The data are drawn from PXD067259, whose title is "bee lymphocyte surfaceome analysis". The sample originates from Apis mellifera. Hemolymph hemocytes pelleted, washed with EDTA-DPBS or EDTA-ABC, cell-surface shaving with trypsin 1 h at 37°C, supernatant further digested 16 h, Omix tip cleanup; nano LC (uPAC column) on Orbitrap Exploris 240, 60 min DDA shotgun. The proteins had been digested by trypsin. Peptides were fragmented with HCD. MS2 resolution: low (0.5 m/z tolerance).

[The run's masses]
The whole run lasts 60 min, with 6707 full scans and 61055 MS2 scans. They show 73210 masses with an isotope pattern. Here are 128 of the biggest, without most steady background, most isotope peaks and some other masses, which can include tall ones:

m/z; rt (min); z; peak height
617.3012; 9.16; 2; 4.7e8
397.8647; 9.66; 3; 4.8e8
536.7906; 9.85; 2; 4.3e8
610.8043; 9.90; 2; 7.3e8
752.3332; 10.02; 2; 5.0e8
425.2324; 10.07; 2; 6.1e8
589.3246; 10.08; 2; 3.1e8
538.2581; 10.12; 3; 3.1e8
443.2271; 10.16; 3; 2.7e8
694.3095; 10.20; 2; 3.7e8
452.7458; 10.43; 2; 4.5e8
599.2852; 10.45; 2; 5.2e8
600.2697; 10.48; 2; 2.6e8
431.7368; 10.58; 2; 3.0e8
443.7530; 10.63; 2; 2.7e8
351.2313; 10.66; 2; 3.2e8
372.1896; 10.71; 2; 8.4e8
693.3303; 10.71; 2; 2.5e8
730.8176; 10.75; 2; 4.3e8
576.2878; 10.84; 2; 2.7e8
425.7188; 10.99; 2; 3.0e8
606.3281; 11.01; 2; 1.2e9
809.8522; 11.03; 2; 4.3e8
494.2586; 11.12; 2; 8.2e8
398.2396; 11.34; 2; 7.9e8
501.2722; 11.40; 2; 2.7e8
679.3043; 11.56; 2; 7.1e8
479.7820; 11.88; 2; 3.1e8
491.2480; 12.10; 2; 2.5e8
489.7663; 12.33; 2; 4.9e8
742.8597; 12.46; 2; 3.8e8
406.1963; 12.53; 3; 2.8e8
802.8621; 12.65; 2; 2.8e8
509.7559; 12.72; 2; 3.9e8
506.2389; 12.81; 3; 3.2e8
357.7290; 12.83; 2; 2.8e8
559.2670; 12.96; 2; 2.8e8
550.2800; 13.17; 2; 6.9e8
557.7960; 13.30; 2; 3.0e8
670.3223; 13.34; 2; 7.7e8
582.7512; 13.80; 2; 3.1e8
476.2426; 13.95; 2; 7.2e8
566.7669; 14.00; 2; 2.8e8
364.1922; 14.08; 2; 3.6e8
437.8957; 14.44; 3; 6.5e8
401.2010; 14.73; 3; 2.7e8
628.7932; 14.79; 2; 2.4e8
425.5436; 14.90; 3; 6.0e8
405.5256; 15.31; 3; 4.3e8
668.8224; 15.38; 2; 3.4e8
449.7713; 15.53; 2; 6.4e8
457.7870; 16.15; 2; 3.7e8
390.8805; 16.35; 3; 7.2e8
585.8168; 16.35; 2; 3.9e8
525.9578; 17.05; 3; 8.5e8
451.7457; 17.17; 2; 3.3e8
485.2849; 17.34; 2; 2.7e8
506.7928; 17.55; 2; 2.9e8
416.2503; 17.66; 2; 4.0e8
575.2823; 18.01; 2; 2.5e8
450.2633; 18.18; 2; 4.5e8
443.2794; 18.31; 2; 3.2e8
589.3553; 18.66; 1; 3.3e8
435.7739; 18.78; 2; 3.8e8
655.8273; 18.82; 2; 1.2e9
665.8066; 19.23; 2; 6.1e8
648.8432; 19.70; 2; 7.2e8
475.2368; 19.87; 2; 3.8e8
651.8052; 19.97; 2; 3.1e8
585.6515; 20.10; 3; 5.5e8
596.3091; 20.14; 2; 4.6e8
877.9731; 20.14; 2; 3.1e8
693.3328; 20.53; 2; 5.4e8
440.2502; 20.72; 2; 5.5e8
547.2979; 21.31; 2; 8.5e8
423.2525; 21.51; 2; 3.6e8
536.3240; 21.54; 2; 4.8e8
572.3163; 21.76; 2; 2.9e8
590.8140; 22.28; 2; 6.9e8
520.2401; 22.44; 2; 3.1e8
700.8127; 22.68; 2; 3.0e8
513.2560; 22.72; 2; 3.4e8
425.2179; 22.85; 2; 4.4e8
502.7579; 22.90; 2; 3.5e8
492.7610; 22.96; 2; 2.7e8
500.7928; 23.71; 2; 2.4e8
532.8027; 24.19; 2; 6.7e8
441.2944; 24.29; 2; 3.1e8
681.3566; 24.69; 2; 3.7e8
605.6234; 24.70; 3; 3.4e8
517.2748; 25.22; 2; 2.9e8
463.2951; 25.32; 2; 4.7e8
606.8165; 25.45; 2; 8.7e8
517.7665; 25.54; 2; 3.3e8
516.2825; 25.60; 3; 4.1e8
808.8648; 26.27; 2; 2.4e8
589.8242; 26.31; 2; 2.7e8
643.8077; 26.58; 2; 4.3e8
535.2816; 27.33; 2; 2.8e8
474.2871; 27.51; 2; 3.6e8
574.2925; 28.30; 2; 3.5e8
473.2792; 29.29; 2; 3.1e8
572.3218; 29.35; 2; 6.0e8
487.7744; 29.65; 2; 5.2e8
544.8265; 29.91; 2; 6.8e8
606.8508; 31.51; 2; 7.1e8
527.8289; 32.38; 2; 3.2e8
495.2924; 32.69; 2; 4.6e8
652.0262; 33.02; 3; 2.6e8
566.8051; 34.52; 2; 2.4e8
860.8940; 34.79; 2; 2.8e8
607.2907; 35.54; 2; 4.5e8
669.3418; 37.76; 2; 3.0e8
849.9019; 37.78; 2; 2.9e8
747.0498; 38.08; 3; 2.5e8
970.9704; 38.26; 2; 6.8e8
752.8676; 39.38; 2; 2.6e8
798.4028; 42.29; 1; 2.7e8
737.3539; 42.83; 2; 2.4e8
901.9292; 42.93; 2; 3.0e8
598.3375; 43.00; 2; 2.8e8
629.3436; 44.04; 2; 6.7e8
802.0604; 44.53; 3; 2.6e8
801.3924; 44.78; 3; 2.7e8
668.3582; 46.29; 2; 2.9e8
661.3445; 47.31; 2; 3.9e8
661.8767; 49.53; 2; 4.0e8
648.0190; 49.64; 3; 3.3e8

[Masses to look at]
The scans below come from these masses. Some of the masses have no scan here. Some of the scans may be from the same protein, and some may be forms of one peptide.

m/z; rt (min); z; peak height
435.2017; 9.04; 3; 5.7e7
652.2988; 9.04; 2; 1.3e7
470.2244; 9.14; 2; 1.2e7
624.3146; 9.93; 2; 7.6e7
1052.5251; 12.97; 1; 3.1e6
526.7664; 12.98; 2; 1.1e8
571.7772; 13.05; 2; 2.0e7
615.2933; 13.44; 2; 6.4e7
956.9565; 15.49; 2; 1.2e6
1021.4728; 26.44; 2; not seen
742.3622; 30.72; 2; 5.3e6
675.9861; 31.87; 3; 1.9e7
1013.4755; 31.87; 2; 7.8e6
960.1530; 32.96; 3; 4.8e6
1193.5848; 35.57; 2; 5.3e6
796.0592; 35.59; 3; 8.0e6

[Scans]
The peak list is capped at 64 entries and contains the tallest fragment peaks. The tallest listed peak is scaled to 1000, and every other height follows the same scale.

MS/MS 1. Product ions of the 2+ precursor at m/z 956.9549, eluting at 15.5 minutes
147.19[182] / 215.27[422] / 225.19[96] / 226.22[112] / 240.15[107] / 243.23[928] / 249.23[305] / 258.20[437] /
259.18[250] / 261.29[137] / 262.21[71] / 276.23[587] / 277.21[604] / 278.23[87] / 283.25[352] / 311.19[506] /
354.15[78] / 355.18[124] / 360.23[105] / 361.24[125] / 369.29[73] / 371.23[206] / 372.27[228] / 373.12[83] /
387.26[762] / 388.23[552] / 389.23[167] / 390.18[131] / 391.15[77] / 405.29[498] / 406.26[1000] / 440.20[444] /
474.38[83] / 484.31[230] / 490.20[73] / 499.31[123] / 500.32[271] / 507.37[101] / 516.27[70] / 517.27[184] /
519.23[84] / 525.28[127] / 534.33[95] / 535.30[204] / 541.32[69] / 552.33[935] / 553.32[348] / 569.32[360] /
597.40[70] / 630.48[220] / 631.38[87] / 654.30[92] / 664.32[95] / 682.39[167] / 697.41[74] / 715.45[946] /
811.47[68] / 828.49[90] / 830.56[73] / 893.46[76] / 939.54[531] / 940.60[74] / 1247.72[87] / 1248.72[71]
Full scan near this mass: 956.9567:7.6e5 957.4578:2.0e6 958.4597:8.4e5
Assigned peaks: 147.19 -> y1 +K, 261.29 -> y2 +N, 517.27 -> y4 +QQ, 630.48 -> y5 +I, 830.56 -> y7 +SI, 1247.72 -> y11, 277.21 -> b2 +IY, 519.23 -> b4 +NQ, 243.23 -> y2-H2O, 371.23 -> y3-H2O, 372.27 -> y3-NH3, 499.31 -> y4-H2O, 500.32 -> y4-NH3, 249.23 -> a2, 631.38 -> y5+i, 1248.72 -> y11+i
Rank 1: IYNQM[+15.9949]SNSESIIQQNK, probability 90%
From: Bee antiviral protein-1 (bap-1, A0A222LPT2)

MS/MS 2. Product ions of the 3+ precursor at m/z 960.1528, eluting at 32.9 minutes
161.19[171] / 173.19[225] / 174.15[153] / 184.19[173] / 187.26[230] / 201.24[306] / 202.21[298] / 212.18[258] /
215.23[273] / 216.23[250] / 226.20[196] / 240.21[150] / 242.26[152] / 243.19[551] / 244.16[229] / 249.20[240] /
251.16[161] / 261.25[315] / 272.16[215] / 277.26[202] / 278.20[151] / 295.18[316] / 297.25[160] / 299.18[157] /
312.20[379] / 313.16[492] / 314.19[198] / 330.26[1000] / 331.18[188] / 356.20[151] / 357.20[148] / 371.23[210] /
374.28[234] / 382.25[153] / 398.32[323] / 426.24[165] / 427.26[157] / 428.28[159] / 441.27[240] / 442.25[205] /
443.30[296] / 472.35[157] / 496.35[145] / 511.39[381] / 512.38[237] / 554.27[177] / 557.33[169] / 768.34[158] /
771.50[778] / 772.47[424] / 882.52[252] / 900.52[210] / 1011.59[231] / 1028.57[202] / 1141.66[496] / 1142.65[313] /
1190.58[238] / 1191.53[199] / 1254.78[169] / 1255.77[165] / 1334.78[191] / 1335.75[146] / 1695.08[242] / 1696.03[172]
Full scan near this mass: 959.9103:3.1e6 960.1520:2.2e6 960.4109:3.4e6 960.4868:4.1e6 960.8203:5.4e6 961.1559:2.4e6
Assigned peaks: 261.25 -> y2 +NK, 374.28 -> y3 +I, 511.39 -> y4 +H, 771.50 -> y6 +PY, 900.52 -> y7 +E, 1028.57 -> y8 +Q, 1141.66 -> y9 +L, 1254.78 -> y10 +I, 1695.08 -> y14, 330.26 -> b3 +NSQ, 443.30 -> b4 +I, 557.33 -> b5 +N, 243.19 -> y2-H2O, 882.52 -> y7-H2O, 1011.59 -> y8-NH3, 184.19 -> b2-H2O, 312.20 -> b3-H2O, 313.16 -> b3-NH3, 426.24 -> b4-NH3, 772.47 -> y6+i, 1142.65 -> y9+i, 1255.77 -> y10+i, 1696.03 -> y14+i
Rank 1: NSQINQQGISNPNTQILQEPYHINK, probability 99%
From: Bee antiviral protein-1 (bap-1, A0A222LPT2)

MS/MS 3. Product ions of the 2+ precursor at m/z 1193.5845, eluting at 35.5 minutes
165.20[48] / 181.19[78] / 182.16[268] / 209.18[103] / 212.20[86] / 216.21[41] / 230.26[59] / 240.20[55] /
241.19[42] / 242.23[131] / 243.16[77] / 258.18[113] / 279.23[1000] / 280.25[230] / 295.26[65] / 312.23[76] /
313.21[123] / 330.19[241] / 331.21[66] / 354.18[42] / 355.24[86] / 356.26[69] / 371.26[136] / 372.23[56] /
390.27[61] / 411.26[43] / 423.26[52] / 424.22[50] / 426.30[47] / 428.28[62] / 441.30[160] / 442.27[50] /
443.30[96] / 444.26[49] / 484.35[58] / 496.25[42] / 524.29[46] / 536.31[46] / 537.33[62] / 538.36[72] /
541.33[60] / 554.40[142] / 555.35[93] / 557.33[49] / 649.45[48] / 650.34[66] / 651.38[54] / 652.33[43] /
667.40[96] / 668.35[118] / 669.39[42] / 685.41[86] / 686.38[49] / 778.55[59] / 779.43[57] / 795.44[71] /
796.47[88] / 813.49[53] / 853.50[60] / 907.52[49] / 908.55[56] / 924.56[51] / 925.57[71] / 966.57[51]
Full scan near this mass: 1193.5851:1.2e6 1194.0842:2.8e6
Against scan 2, the neutral mass is about 492.28 Da lighter. Shared peaks include that scan's b3, b4 and b5. Moved by the same mass: scan 2's y6 to 279.23 (y2 here), y8 to 536.31 (y4 here), y9 to 649.45 (y5 here).
Assigned peaks: 182.16 -> y1 +Y, 279.23 -> y2 +P, 536.31 -> y4 +QE, 649.45 -> y5 +L, 330.19 -> b3 +NSQ, 443.30 -> b4 +I, 557.33 -> b5 +N, 685.41 -> b6 +Q, 813.49 -> b7 +Q, 390.27 -> y3-H2O, 312.23 -> b3-H2O, 313.21 -> b3-NH3, 426.30 -> b4-NH3, 667.40 -> b6-H2O, 668.35 -> b6-NH3, 795.44 -> b7-H2O, 796.47 -> b7-NH3, 853.50 -> b8-NH3, 966.57 -> b9-NH3, 669.39 -> b6-NH3+i, 686.38 -> b6+i
Rank 1: NSQINQQGISNPNTQILQEPY, probability 90%
From: Bee antiviral protein-1 (bap-1, A0A222LPT2)

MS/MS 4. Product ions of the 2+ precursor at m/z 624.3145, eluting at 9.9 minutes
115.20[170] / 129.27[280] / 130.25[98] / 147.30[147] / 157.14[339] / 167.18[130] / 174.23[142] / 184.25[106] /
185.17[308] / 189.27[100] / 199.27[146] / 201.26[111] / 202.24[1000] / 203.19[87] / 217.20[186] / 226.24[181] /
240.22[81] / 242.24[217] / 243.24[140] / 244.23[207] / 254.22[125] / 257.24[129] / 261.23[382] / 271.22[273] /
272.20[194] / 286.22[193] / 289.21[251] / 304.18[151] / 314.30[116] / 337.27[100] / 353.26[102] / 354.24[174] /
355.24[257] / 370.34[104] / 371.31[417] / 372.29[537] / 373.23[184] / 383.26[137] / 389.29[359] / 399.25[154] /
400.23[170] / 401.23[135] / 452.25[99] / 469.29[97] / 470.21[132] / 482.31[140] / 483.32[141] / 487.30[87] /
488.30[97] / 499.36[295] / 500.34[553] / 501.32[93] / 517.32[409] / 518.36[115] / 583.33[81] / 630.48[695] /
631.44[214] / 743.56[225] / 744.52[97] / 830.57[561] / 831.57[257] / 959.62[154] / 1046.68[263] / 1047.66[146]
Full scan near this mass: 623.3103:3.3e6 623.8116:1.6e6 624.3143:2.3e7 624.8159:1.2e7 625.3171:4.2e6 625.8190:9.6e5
Against scan 1, this peptide measures about 665.28 Da lighter. The peaks in common include that scan's y1, y4, y5 and y7.
Assigned peaks: 147.30 -> y1 +K, 389.29 -> y3 +QN, 517.32 -> y4 +Q, 630.48 -> y5 +I, 743.56 -> y6 +I, 830.57 -> y7 +S, 959.62 -> y8 +E, 1046.68 -> y9 +S, 202.24 -> b2 +SN, 289.21 -> b3 +S, 129.27 -> y1-H2O, 244.23 -> y2-NH3, 371.31 -> y3-H2O, 499.36 -> y4-H2O, 500.34 -> y4-NH3, 184.25 -> b2-H2O, 185.17 -> b2-NH3, 271.22 -> b3-H2O, 400.23 -> b4-H2O, 487.30 -> b5-H2O, 488.30 -> b5-NH3, 174.23 -> a2, 261.23 -> y2 or a3, 372.29 -> y6^2 or y3-NH3, 501.32 -> y4-NH3+i, 518.36 -> y4+i, 631.44 -> y5+i, 744.52 -> y6+i, 831.57 -> y7+i, 1047.66 -> y9+i
Rank 1: SNSESIIQQNK, probability 99%
From: Bee antiviral protein-1 (bap-1, A0A222LPT2)

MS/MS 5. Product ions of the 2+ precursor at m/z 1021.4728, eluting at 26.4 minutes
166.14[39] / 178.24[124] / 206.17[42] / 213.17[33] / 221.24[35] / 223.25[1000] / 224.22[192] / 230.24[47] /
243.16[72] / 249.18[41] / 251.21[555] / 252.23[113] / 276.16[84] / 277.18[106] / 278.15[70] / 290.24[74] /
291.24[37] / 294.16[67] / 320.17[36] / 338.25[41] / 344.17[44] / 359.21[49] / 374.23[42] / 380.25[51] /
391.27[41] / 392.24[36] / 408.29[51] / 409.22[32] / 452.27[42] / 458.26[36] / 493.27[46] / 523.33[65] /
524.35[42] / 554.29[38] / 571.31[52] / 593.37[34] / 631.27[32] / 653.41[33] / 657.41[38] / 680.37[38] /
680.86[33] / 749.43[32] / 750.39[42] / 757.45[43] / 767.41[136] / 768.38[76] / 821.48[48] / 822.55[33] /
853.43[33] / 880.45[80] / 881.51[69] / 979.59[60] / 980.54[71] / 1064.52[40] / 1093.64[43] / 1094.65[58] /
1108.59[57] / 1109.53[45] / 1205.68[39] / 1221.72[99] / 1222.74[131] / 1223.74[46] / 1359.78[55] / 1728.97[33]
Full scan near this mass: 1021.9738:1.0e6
Assigned peaks: 166.14 -> y1 +M[+15.9949], 294.16 -> y2 +Q, 408.29 -> y3 +N, 571.31 -> y4 +Y, 821.48 -> y6 +HI, 251.21 -> b2 +HI, 338.25 -> b3 +S, 452.27 -> b4 +N, 523.33 -> b5 +A, 767.41 -> b7 +ED, 880.45 -> b8 +I, 979.59 -> b9 +V, 1093.64 -> b10 +N, 1221.72 -> b11 +Q, 276.16 -> y2-H2O, 277.18 -> y2-NH3, 391.27 -> y3-NH3, 554.29 -> y4-NH3, 320.17 -> b3-H2O, 749.43 -> b7-H2O, 750.39 -> b7-NH3, 223.25 -> a2, 768.38 -> b7+i, 822.55 -> y6+i
Rank 1: HISNAEDIVNQHIYNQM[+15.9949], probability 99%
From: Bee antiviral protein-1 (bap-1, A0A222LPT2)

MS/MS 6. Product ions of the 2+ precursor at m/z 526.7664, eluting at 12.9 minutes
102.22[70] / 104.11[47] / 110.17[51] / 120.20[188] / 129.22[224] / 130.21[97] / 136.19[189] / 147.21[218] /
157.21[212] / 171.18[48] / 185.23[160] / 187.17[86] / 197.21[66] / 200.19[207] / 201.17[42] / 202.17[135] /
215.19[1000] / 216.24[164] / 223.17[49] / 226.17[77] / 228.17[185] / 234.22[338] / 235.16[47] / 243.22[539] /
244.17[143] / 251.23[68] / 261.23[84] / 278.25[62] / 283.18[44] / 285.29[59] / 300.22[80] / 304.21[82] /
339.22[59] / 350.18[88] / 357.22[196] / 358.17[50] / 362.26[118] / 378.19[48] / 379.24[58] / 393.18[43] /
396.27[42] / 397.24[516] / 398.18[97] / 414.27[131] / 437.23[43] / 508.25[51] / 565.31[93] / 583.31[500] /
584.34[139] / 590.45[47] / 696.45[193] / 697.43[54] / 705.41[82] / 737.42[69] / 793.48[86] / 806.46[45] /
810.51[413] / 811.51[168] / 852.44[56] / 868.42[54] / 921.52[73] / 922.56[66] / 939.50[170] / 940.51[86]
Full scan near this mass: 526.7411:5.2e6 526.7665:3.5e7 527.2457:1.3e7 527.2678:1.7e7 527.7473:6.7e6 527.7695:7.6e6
Assigned peaks: 147.21 -> y1 +K, 234.22 -> y2 +S, 397.24 -> y3 +Y, 583.31 -> y5 +GE, 696.45 -> y6 +L, 810.51 -> y7 +N, 939.50 -> y8 +E, 243.22 -> b2 +LE, 357.22 -> b3 +N, 129.22 -> y1-H2O, 379.24 -> y3-H2O, 508.25 -> y4-H2O, 565.31 -> y5-H2O, 793.48 -> y7-NH3, 921.52 -> y8-H2O, 226.17 -> b2-NH3, 339.22 -> b3-H2O, 215.19 -> a2, 136.19 -> imm(Y), 358.17 -> b3+i, 398.18 -> y3+i, 584.34 -> y5+i, 697.43 -> y6+i, 811.51 -> y7+i, 940.51 -> y8+i
Rank 1: LENLGEYSK, probability 99%
From: Bee antiviral protein-1 (bap-1, A0A222LPT2)

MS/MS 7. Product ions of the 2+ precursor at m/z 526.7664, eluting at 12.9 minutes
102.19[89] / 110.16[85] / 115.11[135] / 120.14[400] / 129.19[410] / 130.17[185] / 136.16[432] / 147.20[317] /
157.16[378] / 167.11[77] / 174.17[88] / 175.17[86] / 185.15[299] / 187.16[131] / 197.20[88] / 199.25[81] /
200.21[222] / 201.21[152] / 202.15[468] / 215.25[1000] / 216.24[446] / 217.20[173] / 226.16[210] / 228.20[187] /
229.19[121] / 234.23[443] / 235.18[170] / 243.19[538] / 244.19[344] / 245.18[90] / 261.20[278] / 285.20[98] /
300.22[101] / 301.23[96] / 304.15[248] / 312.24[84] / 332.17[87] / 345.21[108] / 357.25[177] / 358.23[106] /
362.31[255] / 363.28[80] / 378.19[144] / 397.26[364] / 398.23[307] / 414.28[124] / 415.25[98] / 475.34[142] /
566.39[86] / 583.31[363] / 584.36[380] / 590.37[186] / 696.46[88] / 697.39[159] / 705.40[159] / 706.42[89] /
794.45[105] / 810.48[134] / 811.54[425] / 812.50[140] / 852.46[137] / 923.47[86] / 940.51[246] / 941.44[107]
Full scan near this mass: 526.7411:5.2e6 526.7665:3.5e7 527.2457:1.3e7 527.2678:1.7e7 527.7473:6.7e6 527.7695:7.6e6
Same precursor as scan 6 and at about the same time. The peaks in common include that scan's b2, b3, y1, y2, y3, y5, y6 and y7.
Assigned peaks: 147.20 -> y1 +K, 234.23 -> y2 +S, 397.26 -> y3 +Y, 583.31 -> y5 +GE, 696.46 -> y6 +L, 810.48 -> y7 +N, 243.19 -> b2 +LE, 357.25 -> b3 +N, 129.19 -> y1-H2O, 215.25 -> a2, 136.16 -> imm(Y)
Rank 1: LENLGEYSK, probability 99%
From: Bee antiviral protein-1 (bap-1, A0A222LPT2)

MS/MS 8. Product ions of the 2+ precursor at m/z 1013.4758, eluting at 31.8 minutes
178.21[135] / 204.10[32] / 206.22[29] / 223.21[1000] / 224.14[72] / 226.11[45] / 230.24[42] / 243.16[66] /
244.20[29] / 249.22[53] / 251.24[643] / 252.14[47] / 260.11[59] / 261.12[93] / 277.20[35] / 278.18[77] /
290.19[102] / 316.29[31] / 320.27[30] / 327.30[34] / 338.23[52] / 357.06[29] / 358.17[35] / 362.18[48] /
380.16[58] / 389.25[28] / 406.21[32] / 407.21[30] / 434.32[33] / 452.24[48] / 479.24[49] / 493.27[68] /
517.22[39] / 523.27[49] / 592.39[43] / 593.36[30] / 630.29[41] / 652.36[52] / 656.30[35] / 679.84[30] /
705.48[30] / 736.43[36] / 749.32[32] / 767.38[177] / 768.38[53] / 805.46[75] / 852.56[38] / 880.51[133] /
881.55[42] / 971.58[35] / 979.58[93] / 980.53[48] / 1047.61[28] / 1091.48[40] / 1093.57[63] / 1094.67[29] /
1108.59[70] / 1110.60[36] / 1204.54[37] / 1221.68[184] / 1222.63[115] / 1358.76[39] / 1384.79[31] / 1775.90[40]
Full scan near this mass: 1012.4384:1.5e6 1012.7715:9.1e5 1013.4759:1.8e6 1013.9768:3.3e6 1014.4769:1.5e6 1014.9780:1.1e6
Relative to scan 5, the neutral mass is about 15.99 Da lighter. Shared peaks include scan 5's b3, b4, b5, b7, b8, b9, b10 and b11. Shifted by that mass: scan 5's y2 to 278.18, y6 to 805.46.
Assigned peaks: 278.18 -> y2 +QM, 805.46 -> y6, 1047.61 -> y8 +NQ, 630.29 -> y10^2 +IV, 1775.90 -> y15, 251.24 -> b2 +HI, 338.23 -> b3 +S, 452.24 -> b4 +N, 523.27 -> b5 +A, 652.36 -> b6 +E, 767.38 -> b7 +D, 880.51 -> b8 +I, 979.58 -> b9 +V, 1093.57 -> b10 +N, 1221.68 -> b11 +Q, 1358.76 -> b12 +H, 260.11 -> y2-H2O, 261.12 -> y2-NH3, 320.27 -> b3-H2O, 434.32 -> b4-H2O, 749.32 -> b7-H2O, 1204.54 -> b11-NH3, 223.21 -> a2, 852.56 -> a8, 768.38 -> b7+i, 881.55 -> b8+i, 980.53 -> b9+i, 1094.67 -> b10+i, 1222.63 -> b11+i
Rank 1: HISNAEDIVNQHIYNQM, probability 99%
From: Bee antiviral protein-1 (bap-1, A0A222LPT2)

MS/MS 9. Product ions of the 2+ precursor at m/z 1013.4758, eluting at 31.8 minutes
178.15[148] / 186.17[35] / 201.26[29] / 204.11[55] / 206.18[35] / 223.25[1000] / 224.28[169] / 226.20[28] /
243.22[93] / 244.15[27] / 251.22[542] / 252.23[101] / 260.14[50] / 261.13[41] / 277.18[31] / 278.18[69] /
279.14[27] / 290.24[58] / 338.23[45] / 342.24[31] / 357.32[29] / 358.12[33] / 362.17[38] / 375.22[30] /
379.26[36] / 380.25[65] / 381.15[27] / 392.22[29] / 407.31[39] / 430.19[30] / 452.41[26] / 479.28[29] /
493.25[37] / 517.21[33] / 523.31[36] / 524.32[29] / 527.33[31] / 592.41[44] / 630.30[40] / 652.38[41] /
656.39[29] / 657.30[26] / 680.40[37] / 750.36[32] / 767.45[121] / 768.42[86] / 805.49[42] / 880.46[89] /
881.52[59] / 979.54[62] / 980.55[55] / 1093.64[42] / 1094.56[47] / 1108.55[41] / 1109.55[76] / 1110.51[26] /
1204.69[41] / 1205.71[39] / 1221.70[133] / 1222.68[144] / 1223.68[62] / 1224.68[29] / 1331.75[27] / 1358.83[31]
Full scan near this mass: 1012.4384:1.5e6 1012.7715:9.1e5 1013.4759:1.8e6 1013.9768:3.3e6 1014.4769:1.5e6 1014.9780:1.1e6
Same precursor as scan 8 and at about the same time. Recurring here: scan 8's b7, b8, b9, b10, b11, b12, y2 and y6.
Assigned peaks: 278.18 -> y2 +QM, 392.22 -> y3 +N, 805.49 -> y6 +HIY, 251.22 -> b2 +HI, 338.23 -> b3 +S, 452.41 -> b4 +N, 523.31 -> b5 +A, 652.38 -> b6 +E, 767.45 -> b7 +D, 880.46 -> b8 +I, 979.54 -> b9 +V, 1093.64 -> b10 +N, 1221.70 -> b11 +Q, 1358.83 -> b12 +H, 260.14 -> y2-H2O, 375.22 -> y3-NH3, 750.36 -> b7-NH3, 1204.69 -> b11-NH3, 223.25 -> a2, 881.52 -> b8+i, 1205.71 -> b11-NH3+i
Rank 1: HISNAEDIVNQHIYNQM, probability 99%
From: Bee antiviral protein-1 (bap-1, A0A222LPT2)

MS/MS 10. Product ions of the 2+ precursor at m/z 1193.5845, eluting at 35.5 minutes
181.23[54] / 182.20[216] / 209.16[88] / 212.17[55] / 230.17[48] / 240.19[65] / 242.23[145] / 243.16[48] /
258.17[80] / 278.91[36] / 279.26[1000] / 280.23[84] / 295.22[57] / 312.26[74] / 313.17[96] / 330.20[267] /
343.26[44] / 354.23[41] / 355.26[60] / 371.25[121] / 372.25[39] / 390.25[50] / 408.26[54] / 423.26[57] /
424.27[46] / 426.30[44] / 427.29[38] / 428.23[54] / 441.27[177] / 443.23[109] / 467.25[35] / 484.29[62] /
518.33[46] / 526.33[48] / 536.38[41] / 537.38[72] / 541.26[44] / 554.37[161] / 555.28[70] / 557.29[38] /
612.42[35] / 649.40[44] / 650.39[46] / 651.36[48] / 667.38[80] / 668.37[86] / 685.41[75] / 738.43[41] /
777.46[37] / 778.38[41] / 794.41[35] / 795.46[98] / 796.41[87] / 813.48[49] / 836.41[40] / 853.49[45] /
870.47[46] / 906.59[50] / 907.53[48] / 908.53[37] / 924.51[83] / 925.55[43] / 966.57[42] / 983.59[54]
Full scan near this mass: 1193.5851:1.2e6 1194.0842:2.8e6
Same precursor as scan 3 and at about the same time. Recurring here: that scan's b4, b5, b6, b7, y1, y2, y4 and y5.
Assigned peaks: 182.20 -> y1 +Y, 279.26 -> y2 +P, 408.26 -> y3 +E, 536.38 -> y4 +Q, 649.40 -> y5 +L, 330.20 -> b3 +NSQ, 443.23 -> b4 +I, 557.29 -> b5 +N, 685.41 -> b6 +Q, 813.48 -> b7 +Q, 870.47 -> b8 +G, 983.59 -> b9 +I, 390.25 -> y3-H2O, 518.33 -> y4-H2O, 312.26 -> b3-H2O, 313.17 -> b3-NH3, 426.30 -> b4-NH3, 667.38 -> b6-H2O, 668.37 -> b6-NH3, 795.46 -> b7-H2O, 853.49 -> b8-NH3, 966.57 -> b9-NH3
Rank 1: NSQINQQGISNPNTQILQEPY, probability 99%
From: Bee antiviral protein-1 (bap-1, A0A222LPT2)

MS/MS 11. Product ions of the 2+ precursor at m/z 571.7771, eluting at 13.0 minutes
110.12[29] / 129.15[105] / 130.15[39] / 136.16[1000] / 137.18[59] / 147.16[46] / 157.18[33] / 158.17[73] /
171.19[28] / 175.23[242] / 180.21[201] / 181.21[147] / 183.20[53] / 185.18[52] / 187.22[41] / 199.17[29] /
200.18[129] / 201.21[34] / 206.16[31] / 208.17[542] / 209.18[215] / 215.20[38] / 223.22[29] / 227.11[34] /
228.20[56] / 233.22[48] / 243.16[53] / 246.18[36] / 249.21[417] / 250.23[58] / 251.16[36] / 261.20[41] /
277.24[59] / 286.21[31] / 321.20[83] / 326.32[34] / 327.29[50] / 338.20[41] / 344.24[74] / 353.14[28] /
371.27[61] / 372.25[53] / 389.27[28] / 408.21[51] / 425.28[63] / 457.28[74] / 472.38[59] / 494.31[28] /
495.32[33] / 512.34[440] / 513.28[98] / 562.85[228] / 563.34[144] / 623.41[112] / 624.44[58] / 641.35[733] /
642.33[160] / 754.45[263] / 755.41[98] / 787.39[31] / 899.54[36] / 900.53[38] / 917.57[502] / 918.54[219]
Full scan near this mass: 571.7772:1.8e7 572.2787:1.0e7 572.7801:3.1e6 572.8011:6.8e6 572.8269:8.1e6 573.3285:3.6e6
Assigned peaks: 175.23 -> y1 +R, 338.20 -> y2 +Y, 425.28 -> y3 +S, 512.34 -> y4 +S, 641.35 -> y5 +E, 754.45 -> y6 +I, 917.57 -> y7 +Y, 389.27 -> b3 +QPY, 157.18 -> y1-H2O, 158.17 -> y1-NH3, 408.21 -> y3-NH3, 494.31 -> y4-H2O, 495.32 -> y4-NH3, 623.41 -> y5-H2O, 899.54 -> y7-H2O, 900.53 -> y7-NH3, 208.17 -> b2-H2O, 371.27 -> b3-H2O, 787.39 -> b7-H2O, 321.20 -> y2-NH3 or y5^2, 562.85 -> p-H2O^2, 136.16 -> imm(Y), 513.28 -> y4+i, 624.44 -> y5-H2O+i, 642.33 -> y5+i, 755.41 -> y6+i, 918.54 -> y7+i
Rank 1: QPYIESSYR, probability 99%
From: Bee antiviral protein-1 (bap-1, A0A222LPT2)

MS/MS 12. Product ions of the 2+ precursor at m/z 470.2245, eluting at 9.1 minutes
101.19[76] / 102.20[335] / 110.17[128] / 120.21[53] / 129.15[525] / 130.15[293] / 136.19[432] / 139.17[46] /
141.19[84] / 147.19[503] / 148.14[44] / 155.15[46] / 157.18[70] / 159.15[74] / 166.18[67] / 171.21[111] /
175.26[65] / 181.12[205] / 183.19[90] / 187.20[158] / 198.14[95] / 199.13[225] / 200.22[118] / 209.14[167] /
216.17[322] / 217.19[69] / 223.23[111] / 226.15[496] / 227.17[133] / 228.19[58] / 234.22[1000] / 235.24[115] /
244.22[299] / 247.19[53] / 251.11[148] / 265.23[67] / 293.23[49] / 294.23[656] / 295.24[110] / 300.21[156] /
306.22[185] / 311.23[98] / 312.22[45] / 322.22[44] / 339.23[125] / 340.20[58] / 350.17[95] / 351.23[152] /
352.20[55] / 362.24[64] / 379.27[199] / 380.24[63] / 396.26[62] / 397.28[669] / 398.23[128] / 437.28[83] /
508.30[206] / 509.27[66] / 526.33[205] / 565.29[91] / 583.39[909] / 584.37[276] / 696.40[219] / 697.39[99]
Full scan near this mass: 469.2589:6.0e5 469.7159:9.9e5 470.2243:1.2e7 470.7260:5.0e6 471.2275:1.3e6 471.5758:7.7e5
Compared with scan 6, the neutral mass is about 113.08 Da lighter. Shared peaks include that scan's y1, y2, y3, y5 and y6. Moved by the same mass: scan 6's b3 to 244.22 (b2 here).
Assigned peaks: 147.19 -> y1 +K, 234.22 -> y2 +S, 397.28 -> y3 +Y, 526.33 -> y4 +E, 583.39 -> y5 +G, 696.40 -> y6 +L, 244.22 -> b2 +EN, 129.15 -> y1-H2O, 379.27 -> y3-H2O, 508.30 -> y4-H2O, 565.29 -> y5-H2O, 226.15 -> b2-H2O, 339.23 -> b3-H2O, 396.26 -> b4-H2O, 102.20 -> a1, 216.17 -> a2, 136.19 -> imm(Y), 398.23 -> y3+i, 584.37 -> y5+i, 697.39 -> y6+i
Rank 1: ENLGEYSK, probability 99%
From: Bee antiviral protein-1 (bap-1, A0A222LPT2)

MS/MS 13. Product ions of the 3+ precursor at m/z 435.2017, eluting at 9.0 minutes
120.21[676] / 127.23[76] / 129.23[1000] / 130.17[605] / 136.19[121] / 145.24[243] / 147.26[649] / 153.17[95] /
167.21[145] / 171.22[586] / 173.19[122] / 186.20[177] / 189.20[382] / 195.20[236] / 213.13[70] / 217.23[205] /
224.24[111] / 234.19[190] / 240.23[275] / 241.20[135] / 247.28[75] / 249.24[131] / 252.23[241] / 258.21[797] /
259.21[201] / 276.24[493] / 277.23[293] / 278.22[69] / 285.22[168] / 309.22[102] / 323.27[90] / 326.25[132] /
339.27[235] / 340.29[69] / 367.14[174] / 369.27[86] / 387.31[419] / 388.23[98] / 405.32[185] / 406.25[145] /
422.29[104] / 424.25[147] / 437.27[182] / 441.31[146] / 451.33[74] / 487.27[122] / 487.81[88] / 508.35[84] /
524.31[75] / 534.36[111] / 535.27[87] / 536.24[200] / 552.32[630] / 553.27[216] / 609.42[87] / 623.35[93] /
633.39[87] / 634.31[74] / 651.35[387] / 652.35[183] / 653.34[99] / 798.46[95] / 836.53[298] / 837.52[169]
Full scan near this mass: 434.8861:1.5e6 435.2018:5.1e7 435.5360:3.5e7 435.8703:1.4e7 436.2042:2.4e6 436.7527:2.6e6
Assigned peaks: 147.26 -> y1 +K, 276.24 -> y2 +E, 405.32 -> y3 +E, 552.32 -> y4 +F, 651.35 -> y5 +V, 326.25 -> y5^2, 836.53 -> y7 +GQ, 487.27 -> y8^2 +H, 217.23 -> b2 +TD, 129.23 -> y1-H2O, 258.21 -> y2-H2O, 387.31 -> y3-H2O, 534.36 -> y4-H2O, 633.39 -> y5-H2O, 441.31 -> b9-H2O^2, 189.20 -> a2, 120.21 -> imm(F), 553.27 -> y4+i, 652.35 -> y5+i, 837.52 -> y7+i
Rank 1: TDGGHGQVFEEK, probability 99%
From: Bee antiviral protein-1 (bap-1, A0A222LPT2)

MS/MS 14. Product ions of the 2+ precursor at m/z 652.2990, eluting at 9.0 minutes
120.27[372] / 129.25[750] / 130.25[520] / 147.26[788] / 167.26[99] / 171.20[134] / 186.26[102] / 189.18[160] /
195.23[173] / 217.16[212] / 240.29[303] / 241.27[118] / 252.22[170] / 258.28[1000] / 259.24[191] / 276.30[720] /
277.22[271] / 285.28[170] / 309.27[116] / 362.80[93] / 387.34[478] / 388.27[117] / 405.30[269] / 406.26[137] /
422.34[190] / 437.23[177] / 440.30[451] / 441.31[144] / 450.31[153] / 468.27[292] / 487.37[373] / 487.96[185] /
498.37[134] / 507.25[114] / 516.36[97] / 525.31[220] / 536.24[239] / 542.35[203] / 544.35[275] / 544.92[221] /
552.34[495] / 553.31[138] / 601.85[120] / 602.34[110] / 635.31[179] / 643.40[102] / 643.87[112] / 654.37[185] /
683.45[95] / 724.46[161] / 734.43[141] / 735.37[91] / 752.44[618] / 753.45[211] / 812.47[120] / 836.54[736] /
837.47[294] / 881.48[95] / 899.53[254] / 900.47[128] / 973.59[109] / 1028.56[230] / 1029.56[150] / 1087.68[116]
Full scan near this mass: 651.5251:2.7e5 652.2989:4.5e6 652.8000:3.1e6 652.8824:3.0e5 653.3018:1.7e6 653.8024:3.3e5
Same neutral mass as scan 13, in a different charge state and at about the same time. Shared peaks include scan 13's b2, y1, y2, y3, y4, y7 and y8^2.
Assigned peaks: 147.26 -> y1 +K, 276.30 -> y2 +E, 405.30 -> y3 +E, 552.34 -> y4 +F, 836.54 -> y7 +GQV, 973.59 -> y8 +H, 487.37 -> y8^2, 1087.68 -> y10 +GG, 544.35 -> y10^2, 601.85 -> y11^2 +D, 217.16 -> b2 +TD, 468.27 -> b5 +GGH, 525.31 -> b6 +G, 752.44 -> b8 +QV, 899.53 -> b9 +F, 1028.56 -> b10 +E, 129.25 -> y1-H2O, 258.28 -> y2-H2O, 387.34 -> y3-H2O, 450.31 -> b5-H2O, 507.25 -> b6-H2O, 635.31 -> b7-H2O, 734.43 -> b8-H2O, 881.48 -> b9-H2O, 189.18 -> a2, 440.30 -> a5, 724.46 -> a8, 643.40 -> p-H2O^2, 120.27 -> imm(F), 553.31 -> y4+i, 753.45 -> b8+i, 837.47 -> y7+i, 900.47 -> b9+i, 1029.56 -> b10+i
Rank 1: TDGGHGQVFEEK, probability 99%
From: Bee antiviral protein-1 (bap-1, A0A222LPT2)

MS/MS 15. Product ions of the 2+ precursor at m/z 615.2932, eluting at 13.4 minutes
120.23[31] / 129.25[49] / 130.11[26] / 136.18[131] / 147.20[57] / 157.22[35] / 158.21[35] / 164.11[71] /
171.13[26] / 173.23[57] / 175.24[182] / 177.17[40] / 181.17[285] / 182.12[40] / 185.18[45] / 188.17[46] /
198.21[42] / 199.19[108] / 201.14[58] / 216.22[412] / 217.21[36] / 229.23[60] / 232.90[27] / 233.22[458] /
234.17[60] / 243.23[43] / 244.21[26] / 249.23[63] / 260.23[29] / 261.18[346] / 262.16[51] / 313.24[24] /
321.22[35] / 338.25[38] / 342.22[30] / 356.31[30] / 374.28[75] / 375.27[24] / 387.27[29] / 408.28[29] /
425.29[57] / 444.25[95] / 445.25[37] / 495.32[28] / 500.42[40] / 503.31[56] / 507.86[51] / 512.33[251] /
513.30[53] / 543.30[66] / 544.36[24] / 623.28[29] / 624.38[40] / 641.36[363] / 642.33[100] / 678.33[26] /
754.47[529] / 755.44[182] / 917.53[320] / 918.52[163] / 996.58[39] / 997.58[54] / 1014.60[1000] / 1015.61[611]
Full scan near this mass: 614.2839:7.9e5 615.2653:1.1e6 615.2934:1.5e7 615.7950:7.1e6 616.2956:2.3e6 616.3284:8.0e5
Relative to scan 11, the neutral mass is about 87.03 Da heavier. The peaks in common include that scan's y1, y2, y3, y4, y5, y6 and y7.
Assigned peaks: 175.24 -> y1 +R, 338.25 -> y2 +Y, 425.29 -> y3 +S, 512.33 -> y4 +S, 641.36 -> y5 +E, 754.47 -> y6 +I, 917.53 -> y7 +Y, 1014.60 -> y8 +P, 507.86 -> y8^2, 216.22 -> b2 +SQ, 313.24 -> b3 +P, 157.22 -> y1-H2O, 158.21 -> y1-NH3, 408.28 -> y3-NH3, 495.32 -> y4-NH3, 623.28 -> y5-H2O, 624.38 -> y5-NH3, 996.58 -> y8-H2O, 997.58 -> y8-NH3, 198.21 -> b2-H2O, 199.19 -> b2-NH3, 188.17 -> a2, 136.18 -> imm(Y), 513.30 -> y4+i, 642.33 -> y5+i, 755.44 -> y6+i, 918.52 -> y7+i, 1015.61 -> y8+i
Rank 1: SQPYIESSYR, probability 99%
From: Bee antiviral protein-1 (bap-1, A0A222LPT2)

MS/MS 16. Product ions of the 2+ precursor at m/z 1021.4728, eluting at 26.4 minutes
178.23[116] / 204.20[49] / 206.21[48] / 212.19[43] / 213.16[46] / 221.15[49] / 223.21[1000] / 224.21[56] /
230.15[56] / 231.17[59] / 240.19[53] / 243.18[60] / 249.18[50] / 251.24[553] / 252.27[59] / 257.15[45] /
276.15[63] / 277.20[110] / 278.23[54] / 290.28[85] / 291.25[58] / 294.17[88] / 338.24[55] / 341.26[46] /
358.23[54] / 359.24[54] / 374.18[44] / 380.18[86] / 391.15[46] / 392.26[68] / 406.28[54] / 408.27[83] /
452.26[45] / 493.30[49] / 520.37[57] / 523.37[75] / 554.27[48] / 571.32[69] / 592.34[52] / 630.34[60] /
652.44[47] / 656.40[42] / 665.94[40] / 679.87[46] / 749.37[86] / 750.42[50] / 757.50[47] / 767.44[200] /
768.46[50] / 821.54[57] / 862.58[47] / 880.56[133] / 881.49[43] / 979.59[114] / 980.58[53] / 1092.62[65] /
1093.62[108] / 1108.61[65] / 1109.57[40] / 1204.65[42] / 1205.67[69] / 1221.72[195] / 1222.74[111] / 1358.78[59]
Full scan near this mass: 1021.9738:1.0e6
Same precursor as scan 5 and at about the same time. Recurring here: scan 5's b8, b9, b10, b11, y2, y3, y4 and y6.
Assigned peaks: 294.17 -> y2 +QM[+15.9949], 408.27 -> y3 +N, 571.32 -> y4 +Y, 821.54 -> y6 +HI, 251.24 -> b2 +HI, 338.24 -> b3 +S, 452.26 -> b4 +N, 523.37 -> b5 +A, 652.44 -> b6 +E, 767.44 -> b7 +D, 880.56 -> b8 +I, 979.59 -> b9 +V, 1093.62 -> b10 +N, 1221.72 -> b11 +Q, 1358.78 -> b12 +H, 276.15 -> y2-H2O, 277.20 -> y2-NH3, 391.15 -> y3-NH3, 554.27 -> y4-NH3, 749.37 -> b7-H2O, 862.58 -> b8-H2O, 1204.65 -> b11-NH3, 223.21 -> a2, 768.46 -> b7+i, 881.49 -> b8+i, 980.58 -> b9+i, 1222.74 -> b11+i
Rank 1: HISNAEDIVNQHIYNQM[+15.9949], probability 99%
From: Bee antiviral protein-1 (bap-1, A0A222LPT2)

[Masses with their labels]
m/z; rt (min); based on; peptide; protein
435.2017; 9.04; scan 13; TDGGHGQVFEEK; bap-1
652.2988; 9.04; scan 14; TDGGHGQVFEEK; bap-1
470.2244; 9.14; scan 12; ENLGEYSK; bap-1
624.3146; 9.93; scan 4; SNSESIIQQNK; bap-1
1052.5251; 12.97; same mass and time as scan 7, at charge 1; LENLGEYSK; bap-1
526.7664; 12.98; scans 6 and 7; LENLGEYSK; bap-1
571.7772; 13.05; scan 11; QPYIESSYR; bap-1
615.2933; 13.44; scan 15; SQPYIESSYR; bap-1
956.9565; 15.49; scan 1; IYNQM[+15.9949]SNSESIIQQNK; bap-1
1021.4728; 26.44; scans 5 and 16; HISNAEDIVNQHIYNQM[+15.9949]; bap-1
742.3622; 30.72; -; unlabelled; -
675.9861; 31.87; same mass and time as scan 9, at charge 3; HISNAEDIVNQHIYNQM; bap-1
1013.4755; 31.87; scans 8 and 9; HISNAEDIVNQHIYNQM; bap-1
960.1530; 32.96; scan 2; NSQINQQGISNPNTQILQEPYHINK; bap-1
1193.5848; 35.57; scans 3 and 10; NSQINQQGISNPNTQILQEPY; bap-1
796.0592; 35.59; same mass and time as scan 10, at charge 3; NSQINQQGISNPNTQILQEPY; bap-1

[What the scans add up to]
- Scans 1, 2, 3, 4, 5, 6, 7, 8, 9, 10, 11, 12, 13, 14, 15 and 16: 10 peptides of Bee antiviral protein-1 (bap-1, A0A222LPT2). These scans cover residues 126-153, 159-168, 177-210 and 223-234 of its 1511 residues.